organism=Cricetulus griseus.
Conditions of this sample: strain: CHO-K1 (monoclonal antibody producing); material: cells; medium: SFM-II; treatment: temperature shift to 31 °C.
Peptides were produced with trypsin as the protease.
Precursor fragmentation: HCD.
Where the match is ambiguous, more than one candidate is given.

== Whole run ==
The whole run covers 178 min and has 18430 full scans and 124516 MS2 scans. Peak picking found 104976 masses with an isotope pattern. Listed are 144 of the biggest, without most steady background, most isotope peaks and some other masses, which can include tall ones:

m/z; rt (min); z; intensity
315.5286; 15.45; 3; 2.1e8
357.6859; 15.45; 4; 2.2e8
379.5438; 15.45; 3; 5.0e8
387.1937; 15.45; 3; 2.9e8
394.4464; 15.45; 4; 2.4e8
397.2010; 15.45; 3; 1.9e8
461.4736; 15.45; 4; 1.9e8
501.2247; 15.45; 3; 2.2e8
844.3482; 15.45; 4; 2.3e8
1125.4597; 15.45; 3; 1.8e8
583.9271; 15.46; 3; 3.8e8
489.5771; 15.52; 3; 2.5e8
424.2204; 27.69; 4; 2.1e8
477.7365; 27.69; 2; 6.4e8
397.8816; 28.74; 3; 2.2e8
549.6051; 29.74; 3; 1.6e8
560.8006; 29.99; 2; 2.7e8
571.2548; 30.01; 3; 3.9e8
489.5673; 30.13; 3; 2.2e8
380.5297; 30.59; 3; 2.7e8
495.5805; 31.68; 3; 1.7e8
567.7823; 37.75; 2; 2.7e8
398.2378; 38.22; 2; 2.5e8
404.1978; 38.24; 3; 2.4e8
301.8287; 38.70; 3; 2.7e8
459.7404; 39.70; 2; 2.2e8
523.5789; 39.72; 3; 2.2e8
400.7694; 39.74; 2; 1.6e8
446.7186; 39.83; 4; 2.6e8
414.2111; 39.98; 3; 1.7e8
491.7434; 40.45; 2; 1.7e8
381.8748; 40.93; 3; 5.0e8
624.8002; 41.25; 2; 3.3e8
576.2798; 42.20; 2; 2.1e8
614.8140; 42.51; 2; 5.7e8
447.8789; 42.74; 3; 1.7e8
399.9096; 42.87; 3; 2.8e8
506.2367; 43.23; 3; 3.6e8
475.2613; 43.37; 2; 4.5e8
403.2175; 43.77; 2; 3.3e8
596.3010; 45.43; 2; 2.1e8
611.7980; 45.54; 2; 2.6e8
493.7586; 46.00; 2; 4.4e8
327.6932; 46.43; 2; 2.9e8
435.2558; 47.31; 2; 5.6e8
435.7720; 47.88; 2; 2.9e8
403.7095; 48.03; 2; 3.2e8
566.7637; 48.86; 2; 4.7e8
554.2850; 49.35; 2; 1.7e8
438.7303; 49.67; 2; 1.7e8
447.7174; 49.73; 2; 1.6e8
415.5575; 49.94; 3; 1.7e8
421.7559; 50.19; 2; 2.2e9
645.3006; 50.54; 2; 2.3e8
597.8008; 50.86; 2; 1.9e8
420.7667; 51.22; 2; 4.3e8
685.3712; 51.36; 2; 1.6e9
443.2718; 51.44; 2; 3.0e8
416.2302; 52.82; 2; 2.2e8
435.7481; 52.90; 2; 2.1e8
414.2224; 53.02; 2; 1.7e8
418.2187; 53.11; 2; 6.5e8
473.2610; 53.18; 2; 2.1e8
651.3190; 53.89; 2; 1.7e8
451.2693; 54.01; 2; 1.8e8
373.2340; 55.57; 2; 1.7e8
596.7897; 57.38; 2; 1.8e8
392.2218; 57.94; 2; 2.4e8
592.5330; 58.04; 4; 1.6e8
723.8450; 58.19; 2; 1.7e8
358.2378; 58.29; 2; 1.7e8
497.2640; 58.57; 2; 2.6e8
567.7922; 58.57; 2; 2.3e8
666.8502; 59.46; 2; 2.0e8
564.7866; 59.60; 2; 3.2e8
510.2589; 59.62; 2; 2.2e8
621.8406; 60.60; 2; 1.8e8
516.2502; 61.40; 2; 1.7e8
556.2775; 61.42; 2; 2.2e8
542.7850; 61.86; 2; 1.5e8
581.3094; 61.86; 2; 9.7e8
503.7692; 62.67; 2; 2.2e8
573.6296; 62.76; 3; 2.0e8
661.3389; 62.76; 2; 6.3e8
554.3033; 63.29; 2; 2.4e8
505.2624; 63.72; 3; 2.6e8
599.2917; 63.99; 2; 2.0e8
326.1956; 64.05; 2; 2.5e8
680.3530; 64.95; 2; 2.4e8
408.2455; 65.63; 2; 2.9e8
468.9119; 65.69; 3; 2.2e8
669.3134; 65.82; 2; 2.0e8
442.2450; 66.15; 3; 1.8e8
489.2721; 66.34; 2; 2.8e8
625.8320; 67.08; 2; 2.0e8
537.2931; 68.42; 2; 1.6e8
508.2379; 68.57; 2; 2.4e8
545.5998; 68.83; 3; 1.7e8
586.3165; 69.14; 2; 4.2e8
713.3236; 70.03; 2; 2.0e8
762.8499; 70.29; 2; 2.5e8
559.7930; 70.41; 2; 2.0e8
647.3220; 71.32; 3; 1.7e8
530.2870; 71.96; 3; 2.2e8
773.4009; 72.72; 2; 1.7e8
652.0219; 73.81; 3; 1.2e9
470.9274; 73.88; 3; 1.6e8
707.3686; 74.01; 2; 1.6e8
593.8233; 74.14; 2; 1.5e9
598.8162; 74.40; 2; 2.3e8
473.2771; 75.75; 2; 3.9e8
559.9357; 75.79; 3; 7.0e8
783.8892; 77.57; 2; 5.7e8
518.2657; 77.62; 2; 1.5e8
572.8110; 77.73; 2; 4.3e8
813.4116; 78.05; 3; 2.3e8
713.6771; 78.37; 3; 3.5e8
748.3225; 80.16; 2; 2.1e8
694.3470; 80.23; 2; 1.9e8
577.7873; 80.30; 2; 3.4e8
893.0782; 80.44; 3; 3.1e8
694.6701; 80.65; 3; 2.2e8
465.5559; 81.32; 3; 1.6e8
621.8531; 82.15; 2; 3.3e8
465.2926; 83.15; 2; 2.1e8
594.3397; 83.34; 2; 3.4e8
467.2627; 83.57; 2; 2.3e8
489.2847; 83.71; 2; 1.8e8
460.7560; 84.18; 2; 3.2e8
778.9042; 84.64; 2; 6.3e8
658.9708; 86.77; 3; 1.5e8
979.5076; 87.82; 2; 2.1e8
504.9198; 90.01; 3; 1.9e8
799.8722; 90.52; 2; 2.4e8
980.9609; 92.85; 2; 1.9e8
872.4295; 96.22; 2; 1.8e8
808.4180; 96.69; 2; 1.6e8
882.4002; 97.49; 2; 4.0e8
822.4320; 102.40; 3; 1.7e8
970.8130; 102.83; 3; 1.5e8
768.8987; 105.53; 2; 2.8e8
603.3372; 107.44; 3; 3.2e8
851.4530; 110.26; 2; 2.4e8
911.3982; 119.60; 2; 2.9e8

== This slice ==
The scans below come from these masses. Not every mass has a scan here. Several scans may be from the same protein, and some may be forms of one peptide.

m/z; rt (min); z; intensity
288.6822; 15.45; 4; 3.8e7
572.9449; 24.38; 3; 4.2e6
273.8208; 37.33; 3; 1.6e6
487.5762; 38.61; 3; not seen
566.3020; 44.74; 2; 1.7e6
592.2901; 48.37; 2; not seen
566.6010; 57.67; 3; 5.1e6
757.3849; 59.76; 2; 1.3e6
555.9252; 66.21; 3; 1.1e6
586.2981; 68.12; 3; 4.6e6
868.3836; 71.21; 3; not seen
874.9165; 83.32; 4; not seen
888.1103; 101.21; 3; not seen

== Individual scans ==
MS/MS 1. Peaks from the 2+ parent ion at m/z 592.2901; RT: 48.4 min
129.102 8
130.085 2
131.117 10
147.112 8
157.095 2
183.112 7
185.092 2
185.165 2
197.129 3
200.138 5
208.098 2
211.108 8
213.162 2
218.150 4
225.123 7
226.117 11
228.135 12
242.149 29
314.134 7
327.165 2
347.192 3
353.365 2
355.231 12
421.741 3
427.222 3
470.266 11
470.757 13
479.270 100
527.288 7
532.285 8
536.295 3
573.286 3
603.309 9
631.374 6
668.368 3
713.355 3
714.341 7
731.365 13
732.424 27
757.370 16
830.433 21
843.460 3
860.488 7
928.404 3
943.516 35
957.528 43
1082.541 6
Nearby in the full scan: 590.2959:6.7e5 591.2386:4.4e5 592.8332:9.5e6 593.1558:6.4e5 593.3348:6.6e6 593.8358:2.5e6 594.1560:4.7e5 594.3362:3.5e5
Ions assigned: y_1-H2O 129.102; y_1-NH3 130.085; y_1 147.112; a_2 157.095; b_2 185.092; b_3 314.134; y_3 347.192; b_4 427.222; y_5 573.286; y_7 757.370
Peptide candidates:
- SPELPSPEAEK - 0.90
Looks chimeric with: LNPQTVNSIAK/2 at m/z 592.83, with y_2 218.150; b_2 228.135; y_6 631.374; y_7 732.424; y_8 860.488; y_9 957.528

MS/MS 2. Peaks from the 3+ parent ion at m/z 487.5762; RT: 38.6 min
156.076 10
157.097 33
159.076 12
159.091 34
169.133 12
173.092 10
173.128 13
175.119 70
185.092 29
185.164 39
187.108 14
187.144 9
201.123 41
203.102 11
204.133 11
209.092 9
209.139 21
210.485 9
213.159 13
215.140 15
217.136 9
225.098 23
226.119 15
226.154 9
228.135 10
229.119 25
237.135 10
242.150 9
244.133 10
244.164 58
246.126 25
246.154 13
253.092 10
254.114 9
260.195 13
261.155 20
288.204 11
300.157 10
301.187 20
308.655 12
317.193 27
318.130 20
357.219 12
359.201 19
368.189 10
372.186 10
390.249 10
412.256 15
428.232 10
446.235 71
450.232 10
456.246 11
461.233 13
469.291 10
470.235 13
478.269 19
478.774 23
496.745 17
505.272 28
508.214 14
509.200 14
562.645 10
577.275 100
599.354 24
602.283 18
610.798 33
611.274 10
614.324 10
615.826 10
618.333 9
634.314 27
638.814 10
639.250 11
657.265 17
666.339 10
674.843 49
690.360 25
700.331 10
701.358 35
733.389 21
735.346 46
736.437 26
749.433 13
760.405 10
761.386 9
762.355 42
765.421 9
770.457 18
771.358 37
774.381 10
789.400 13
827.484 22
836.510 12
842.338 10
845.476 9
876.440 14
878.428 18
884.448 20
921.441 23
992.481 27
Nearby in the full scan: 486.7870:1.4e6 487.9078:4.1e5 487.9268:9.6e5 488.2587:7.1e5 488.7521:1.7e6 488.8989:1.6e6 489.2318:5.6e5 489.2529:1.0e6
Ions assigned: a_2 157.097; y_1 175.119; b_2 185.092; a_3 244.133; y_2 246.154; b_3-H2O 254.114; y_3 317.193; y_4 446.235; y_5 577.275; b_6-H2O 611.274; y_12 2+ 638.814; y_6 690.360; b_7 700.331; b_8 771.358; b_9 884.448
Peptide candidates:
- SPSNKDAALMEAAR - 0.99
Looks chimeric with: IKDIAWTEDSKR/3 at m/z 487.93, with y_3 390.249; y_4 505.272; y_5 634.314; y_7 921.441; y_8 992.481

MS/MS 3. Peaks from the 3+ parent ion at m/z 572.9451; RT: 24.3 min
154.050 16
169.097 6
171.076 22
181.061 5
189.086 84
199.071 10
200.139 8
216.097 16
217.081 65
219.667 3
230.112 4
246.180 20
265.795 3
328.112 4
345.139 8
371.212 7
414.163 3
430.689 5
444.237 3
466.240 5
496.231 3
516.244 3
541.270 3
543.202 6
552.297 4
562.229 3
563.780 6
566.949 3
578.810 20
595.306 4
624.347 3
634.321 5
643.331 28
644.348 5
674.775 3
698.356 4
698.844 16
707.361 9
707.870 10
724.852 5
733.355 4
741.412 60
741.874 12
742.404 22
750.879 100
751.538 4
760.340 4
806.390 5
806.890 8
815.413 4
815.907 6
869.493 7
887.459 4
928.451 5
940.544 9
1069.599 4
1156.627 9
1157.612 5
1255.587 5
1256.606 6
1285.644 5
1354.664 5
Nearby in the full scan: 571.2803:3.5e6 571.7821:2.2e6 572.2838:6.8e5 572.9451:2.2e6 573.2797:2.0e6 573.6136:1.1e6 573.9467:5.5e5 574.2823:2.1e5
Ions assigned: int. PA 169.097; a_2 189.086; b_2-H2O 199.071; int. AK 200.139; int. SQ 216.097; b_2 217.081; y_2 246.180; int. ESQ 345.139; y_7 2+ 371.212; b_4-H2O 414.163; b_5-H2O 543.202; precursor-H2O 3+ 566.949; y_11 2+ 578.810; int. PAPTEV 595.306; y_12-H2O 2+ 634.321; y_12 2+ 643.331; y_13-H2O 2+ 698.356; y_13-NH3 2+ 698.844; y_13 2+ 707.361; y_7 741.412; y_14-H2O 2+ 741.874; y_14 2+ 750.879; y_15-H2O 2+ 806.390; y_15-NH3 2+ 806.890; y_15 2+ 815.413; y_15 2+ 13C 815.907; y_8 869.493; y_9 940.544; y_10 1069.599; y_11 1156.627; y_12 1285.644
Peptide candidates:
- SESQESEAKPAPTEVK - 0.99

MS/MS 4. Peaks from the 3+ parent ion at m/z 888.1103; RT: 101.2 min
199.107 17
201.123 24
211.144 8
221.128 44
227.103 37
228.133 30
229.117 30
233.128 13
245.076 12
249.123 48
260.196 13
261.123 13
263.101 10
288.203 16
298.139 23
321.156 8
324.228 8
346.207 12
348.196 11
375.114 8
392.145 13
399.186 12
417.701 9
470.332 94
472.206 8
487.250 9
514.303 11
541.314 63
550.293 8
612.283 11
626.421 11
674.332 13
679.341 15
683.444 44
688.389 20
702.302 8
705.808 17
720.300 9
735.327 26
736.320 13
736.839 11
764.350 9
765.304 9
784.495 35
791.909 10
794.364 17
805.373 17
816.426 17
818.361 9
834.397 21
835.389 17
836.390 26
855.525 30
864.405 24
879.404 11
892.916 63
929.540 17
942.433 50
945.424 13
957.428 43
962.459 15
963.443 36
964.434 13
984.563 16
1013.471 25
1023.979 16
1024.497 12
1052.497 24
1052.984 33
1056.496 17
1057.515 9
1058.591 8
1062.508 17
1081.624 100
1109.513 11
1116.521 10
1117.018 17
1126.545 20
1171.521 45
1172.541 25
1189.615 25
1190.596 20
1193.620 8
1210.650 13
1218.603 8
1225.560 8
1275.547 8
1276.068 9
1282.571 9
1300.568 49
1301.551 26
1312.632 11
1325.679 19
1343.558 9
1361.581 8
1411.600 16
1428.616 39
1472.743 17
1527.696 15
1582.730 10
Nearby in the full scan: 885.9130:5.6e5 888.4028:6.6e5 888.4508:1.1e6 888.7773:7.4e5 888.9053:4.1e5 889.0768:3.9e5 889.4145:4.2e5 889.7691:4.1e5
Ions assigned: a_2 201.123; b_2 229.117; y_2 260.196; int. PEA 298.139; int. PIL 324.228; int. FDE 392.145; int. PEAT 399.186; y_4 470.332; y_11 2+ 541.314; y_6 626.421; y_7 683.444; b_7 764.350; y_8 784.495; y_15-H2O 2+ 791.909; b_8 835.389; y_9 855.525; b_9-H2O 945.424; b_9 963.443; y_10 984.563; b_10 1062.508; y_11 1081.624; b_11-H2O 1172.541; y_12-NH3 1193.620; y_12 1210.650; y_13 1325.679; y_14 1472.743
Peptide candidates:
- VEPYSSTAQVQFDEPEATGGVPILK - 0.99
Looks chimeric with: TFVQEDVYDEFVER/2 at m/z 888.41, with b_2 249.123; y_4 550.293; y_5 679.341; y_6 794.364; y_7 957.428; y_8 1056.496; y_9 1171.521; y_10 1300.568; y_11 1428.616; y_12 1527.696

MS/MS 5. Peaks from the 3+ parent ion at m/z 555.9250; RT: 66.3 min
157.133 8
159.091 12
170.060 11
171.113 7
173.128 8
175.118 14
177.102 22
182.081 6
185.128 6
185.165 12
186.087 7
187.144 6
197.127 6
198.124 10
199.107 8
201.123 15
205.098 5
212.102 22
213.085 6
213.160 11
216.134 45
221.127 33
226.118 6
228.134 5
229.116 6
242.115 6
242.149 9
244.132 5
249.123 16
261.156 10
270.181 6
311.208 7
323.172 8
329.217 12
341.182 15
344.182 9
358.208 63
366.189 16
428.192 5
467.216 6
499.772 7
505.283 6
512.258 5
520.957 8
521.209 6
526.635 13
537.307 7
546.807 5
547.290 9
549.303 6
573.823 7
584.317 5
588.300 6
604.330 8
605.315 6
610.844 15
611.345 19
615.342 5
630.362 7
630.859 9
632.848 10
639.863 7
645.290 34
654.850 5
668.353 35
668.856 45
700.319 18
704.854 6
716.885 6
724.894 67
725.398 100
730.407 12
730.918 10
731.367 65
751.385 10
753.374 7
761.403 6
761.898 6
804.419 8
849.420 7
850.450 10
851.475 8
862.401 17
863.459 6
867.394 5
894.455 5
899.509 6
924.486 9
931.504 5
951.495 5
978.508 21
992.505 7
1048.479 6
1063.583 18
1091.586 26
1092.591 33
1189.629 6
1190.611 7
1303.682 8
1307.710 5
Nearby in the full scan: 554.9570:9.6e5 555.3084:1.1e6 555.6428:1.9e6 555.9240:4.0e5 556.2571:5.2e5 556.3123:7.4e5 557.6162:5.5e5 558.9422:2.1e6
Ions assigned: W immonium 159.091; y_1 175.118; a_2 221.127; y_4-H2O 2+ 244.132; b_2 249.123; y_6 2+ 366.189; y_11 2+ 645.290; y_12-H2O 2+ 700.319; y_6 731.367; y_7 862.401; y_8 1048.479
Peptide candidates:
- TFQPGSWMPEDSKR - 0.90

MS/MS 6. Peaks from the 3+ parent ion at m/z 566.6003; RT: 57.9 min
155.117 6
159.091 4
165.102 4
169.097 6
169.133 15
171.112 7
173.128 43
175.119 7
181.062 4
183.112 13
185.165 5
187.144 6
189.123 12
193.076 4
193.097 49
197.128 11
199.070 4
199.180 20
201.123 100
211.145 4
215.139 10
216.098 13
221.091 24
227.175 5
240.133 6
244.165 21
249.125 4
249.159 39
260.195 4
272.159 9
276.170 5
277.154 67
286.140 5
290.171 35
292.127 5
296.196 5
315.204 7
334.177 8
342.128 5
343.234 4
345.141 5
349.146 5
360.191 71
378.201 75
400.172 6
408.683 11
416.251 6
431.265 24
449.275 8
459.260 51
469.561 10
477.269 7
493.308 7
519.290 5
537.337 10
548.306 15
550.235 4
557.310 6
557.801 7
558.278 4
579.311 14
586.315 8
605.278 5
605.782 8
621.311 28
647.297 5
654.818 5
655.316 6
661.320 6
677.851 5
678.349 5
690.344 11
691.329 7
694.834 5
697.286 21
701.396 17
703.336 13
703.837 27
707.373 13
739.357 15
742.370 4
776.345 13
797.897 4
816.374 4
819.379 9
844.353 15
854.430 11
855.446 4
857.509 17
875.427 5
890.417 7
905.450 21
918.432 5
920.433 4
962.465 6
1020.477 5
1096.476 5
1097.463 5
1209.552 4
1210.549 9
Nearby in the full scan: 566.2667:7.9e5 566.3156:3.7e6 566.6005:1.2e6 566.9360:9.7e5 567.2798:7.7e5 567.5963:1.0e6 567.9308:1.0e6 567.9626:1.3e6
Ions assigned: y_2 244.165; y_3 315.204; b_7 2+ 349.146; y_4 416.251; b_6-H2O 550.235; y_5 579.311; y_6-NH3 690.344; b_7 697.286; y_6 707.373; b_14 2+ 776.345; b_8 844.353; y_7 854.430
Peptide candidates:
- TTGHGNEFFQYTAPK - 0.90

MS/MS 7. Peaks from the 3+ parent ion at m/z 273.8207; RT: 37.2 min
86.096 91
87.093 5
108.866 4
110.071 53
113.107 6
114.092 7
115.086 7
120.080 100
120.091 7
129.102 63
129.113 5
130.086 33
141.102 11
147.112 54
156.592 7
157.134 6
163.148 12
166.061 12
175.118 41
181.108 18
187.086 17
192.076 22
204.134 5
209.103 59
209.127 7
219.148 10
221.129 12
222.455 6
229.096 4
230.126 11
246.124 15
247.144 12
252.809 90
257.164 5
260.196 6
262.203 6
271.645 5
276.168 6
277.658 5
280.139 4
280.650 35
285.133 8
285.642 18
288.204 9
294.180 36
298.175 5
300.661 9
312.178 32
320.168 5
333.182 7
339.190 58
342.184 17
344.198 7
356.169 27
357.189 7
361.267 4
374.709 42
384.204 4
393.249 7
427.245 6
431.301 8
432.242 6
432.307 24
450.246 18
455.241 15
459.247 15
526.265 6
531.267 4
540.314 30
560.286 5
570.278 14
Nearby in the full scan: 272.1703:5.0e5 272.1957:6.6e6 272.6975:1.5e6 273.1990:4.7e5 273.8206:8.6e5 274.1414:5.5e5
Ions assigned: H immonium 110.071; a_2 115.086; F immonium 120.080; y_1-H2O 129.102; y_1-NH3 130.086; y_1 147.112; y_2-H2O 276.168; b_3 280.139; y_2 294.180; y_5 2+ 339.190; int. AHF 356.169; y_6 2+ 374.709; int. HFV 384.204; y_3 393.249; int. AHFV 455.241; int. HFVF 531.267; y_4 540.314
Peptide candidates:
- AAHFVFK - 0.99

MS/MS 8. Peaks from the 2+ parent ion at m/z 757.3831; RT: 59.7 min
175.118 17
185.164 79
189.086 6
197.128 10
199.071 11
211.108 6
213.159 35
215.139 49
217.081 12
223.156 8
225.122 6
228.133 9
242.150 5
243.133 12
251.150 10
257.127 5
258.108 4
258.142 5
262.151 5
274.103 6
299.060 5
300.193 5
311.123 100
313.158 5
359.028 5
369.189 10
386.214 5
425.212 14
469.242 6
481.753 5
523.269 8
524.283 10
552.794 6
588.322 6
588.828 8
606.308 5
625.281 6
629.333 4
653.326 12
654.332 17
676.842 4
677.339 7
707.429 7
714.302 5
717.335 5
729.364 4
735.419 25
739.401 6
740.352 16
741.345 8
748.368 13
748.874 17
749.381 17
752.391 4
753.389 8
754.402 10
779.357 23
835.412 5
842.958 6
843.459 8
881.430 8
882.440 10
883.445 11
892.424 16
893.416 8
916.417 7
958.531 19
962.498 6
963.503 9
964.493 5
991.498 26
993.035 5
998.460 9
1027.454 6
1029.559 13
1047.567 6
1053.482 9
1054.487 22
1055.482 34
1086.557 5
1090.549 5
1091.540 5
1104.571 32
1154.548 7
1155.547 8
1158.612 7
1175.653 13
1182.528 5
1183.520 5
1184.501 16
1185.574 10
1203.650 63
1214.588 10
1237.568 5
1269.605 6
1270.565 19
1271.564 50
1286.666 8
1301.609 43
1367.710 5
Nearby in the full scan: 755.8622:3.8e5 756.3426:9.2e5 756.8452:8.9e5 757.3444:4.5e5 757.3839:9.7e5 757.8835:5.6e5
Ions assigned: a_2 185.164; b_2 213.159; int. AGV 228.133; b_3 300.193; y_2 311.123; int. PGSAGV 469.242; b_11 2+ 524.283; b_12 2+ 552.794; y_6 625.281; b_7 735.419; precursor-H2O 2+ 748.368; precursor-NH3 2+ 748.874; precursor-NH3 2+ 13C 749.381; y_8 779.357; y_9 916.417; y_10-NH3 1027.454; b_11-H2O 1029.559; b_11 1047.567; b_12-H2O 1086.557; b_12 1104.571; a_13 1175.653; b_13 1203.650; y_12 1214.588; y_13 1301.609
Peptide candidates:
- LVSGIQHPGSAGVYE - 0.99

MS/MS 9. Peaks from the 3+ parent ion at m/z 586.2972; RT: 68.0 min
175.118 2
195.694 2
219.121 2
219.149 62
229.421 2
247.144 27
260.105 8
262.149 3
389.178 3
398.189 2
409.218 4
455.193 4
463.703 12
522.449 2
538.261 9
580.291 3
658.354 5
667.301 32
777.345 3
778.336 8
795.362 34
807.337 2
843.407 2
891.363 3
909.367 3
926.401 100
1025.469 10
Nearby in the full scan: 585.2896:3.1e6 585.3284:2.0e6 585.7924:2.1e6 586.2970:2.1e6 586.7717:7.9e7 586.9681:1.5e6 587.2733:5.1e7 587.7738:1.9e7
Ions assigned: y_1 175.118; y_6-H2O 2+ 389.178; y_6 2+ 398.189; y_7-NH3 2+ 455.193; y_7 2+ 463.703; precursor-NH3 3+ 580.291; y_6-H2O 777.345; y_6-NH3 778.336; y_6 795.362; y_7-NH3 909.367; y_7 926.401
Peptide candidates:
- KGFIRLDMSEFQER with an M+1 precursor - 0.40

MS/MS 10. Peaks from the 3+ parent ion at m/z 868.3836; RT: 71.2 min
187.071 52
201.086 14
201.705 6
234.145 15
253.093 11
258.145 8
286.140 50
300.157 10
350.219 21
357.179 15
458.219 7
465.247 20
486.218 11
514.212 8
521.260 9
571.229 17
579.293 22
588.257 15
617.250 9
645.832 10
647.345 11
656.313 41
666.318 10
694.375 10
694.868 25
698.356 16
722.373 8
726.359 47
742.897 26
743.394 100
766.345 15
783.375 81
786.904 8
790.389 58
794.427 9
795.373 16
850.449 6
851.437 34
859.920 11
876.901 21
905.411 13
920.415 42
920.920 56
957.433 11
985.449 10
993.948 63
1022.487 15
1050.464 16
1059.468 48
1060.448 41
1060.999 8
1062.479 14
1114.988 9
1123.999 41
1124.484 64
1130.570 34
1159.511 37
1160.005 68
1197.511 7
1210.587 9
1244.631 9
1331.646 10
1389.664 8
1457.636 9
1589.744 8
Ions assigned: b_2 187.071; int. AE 201.086; y_2 234.145; a_3 258.145; b_3 286.140; int. EVA 300.157; b_4 357.179; b_5 486.218; y_5 521.260; b_6 617.250; y_13 2+ 666.318; y_8 790.389; y_15 2+ 795.373; y_16 2+ 876.901; y_9 905.411; y_17 2+ 920.415; y_17 2+ 13C 920.920; y_18-NH3 2+ 985.449; y_18 2+ 993.948; y_19-H2O 2+ 1050.464; y_19 2+ 1059.468; y_20-H2O 2+ 1114.988; y_20 2+ 1123.999; y_11 1130.570; y_21 2+ 1159.511; y_21 2+ 13C 1160.005; y_12 1244.631; y_13 1331.646; y_15 1589.744
Peptide candidates:
- GEVAEMFSYEESNPKDPATGTESK - 0.99

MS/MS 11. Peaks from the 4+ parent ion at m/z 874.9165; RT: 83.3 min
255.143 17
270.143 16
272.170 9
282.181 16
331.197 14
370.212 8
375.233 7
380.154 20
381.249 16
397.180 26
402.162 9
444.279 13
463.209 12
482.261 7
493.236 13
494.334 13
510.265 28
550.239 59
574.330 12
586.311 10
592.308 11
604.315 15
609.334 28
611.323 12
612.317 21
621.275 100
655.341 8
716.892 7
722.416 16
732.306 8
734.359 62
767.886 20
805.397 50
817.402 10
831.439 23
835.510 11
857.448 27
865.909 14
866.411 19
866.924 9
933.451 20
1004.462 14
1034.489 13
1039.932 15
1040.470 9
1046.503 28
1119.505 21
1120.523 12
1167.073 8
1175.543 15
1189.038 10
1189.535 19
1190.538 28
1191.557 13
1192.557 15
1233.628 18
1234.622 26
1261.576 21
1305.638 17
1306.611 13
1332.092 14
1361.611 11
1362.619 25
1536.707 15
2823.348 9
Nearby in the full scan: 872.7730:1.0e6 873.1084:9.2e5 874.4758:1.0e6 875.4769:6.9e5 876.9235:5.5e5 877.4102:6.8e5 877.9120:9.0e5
Ions assigned: int. PAI 282.181; b_4-NH3 380.154; int. PAIV 381.249; b_4 397.180; y_3 463.209; b_5-NH3 493.236; int. PAIVI 494.334; b_5 510.265; y_4 550.239; b_6-NH3 592.308; b_6 609.334; y_5 621.275; b_7 722.416; y_6 734.359; y_7 805.397; b_8 835.510; y_8 933.451; y_9 1034.489; y_18 2+ 1039.932; y_11-NH3 1175.543; y_21 2+ 1189.038; y_21 2+ 13C 1189.535; y_11 1192.557
Peptide candidates:
- NNPAIVIIGNNGQINYDHQNDGTTQALASC(+57.02)QR - 0.90

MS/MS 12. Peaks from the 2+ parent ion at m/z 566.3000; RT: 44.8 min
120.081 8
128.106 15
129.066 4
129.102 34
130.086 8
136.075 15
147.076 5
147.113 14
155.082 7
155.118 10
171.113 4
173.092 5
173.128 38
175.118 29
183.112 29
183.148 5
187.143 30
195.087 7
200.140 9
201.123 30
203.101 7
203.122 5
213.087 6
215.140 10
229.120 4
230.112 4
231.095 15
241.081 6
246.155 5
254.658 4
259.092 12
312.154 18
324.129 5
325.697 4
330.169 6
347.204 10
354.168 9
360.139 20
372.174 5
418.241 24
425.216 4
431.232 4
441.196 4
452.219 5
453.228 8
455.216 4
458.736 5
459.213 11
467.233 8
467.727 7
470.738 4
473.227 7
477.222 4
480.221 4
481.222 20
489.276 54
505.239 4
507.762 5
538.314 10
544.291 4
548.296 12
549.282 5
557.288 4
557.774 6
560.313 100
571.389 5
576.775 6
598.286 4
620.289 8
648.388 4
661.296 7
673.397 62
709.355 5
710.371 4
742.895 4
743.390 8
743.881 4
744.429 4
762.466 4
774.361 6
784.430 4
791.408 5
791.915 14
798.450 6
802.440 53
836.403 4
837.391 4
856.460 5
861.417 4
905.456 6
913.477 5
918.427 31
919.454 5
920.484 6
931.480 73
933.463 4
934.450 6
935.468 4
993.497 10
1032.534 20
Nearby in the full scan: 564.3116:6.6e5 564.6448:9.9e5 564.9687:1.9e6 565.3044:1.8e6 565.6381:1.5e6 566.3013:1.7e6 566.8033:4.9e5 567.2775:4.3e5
Ions assigned: int. AT-H2O 155.082; int. AT 173.092; a_2 173.128; y_1 175.118; b_2-H2O 183.112; b_2 201.123; int. TE-CO 203.101; int. TE-H2O 213.087; int. TE 231.095; int. EE-H2O 241.081; y_2 246.155; int. EE 259.092; b_3-H2O 312.154; b_3 330.169; y_3 347.204; int. EEL-H2O 354.168; int. TEE 360.139; int. EEL 372.174; y_4 418.241; b_4-H2O 441.196; b_4 459.213; int. TEEL 473.227; y_5 489.276; y_10-H2O 2+ 507.762; precursor-H2O 2+ 557.288; y_6 560.313; y_7 673.397; y_8-H2O 784.430; y_8 802.440; y_9-H2O 913.477; y_9 931.480; y_10 1032.534
Peptide candidates:
- VTEELAAATAR - 0.99

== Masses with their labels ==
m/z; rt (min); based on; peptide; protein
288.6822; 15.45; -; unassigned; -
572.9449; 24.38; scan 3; SESQESEAKPAPTEVK; Ncam1
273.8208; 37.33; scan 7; AAHFVFK; Ncam1
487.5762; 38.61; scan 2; SPSNKDAALMEAAR; Clpb
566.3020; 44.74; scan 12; VTEELAAATAR; peptidylprolyl isomerase (G3HI06)
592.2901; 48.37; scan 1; SPELPSPEAEK; Clpb
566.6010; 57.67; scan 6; TTGHGNEFFQYTAPK; peptidylprolyl isomerase (G3HI06)
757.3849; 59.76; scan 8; LVSGIQHPGSAGVYE; Lman1
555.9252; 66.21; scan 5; TFQPGSWMPEDSKR; Ndufaf2
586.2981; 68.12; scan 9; KGFIRLDMSEFQER with an M+1 precursor (only a guess); Clpb, if the peptide is right
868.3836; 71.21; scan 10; GEVAEMFSYEESNPKDPATGTESK; Minor histocompatibility antigen H13 (G3HEA9)
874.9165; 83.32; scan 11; NNPAIVIIGNNGQINYDHQNDGTTQALASC(+57.02)QR; Lman1
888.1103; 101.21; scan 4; VEPYSSTAQVQFDEPEATGGVPILK; Ncam1

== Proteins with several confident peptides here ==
- Scans 1 and 2: 2 peptides of Mitochondrial disaggregase (Clpb, A0A9J7FLT1). These scans cover residues 130-143 and 681-691 of its 725 residues. Scan 9 may belong here too.
- Scans 3, 4 and 7: 3 peptides of Neural cell adhesion molecule 1 (Ncam1, A0A9J7JFY5). These scans cover residues 509-533, 687-693 and 819-834 of its 850 residues.
- Scans 6 and 12: 2 peptides of peptidylprolyl isomerase (I79_010268, G3HI06). These scans cover residues 31-45 and 610-620 of its 1225 residues.
- Scans 8 and 11: 2 peptides of Lectin, mannose-binding, 1 (Lman1, A0A8C2LZ98). These scans cover residues 169-200 and 424-438 of its 517 residues.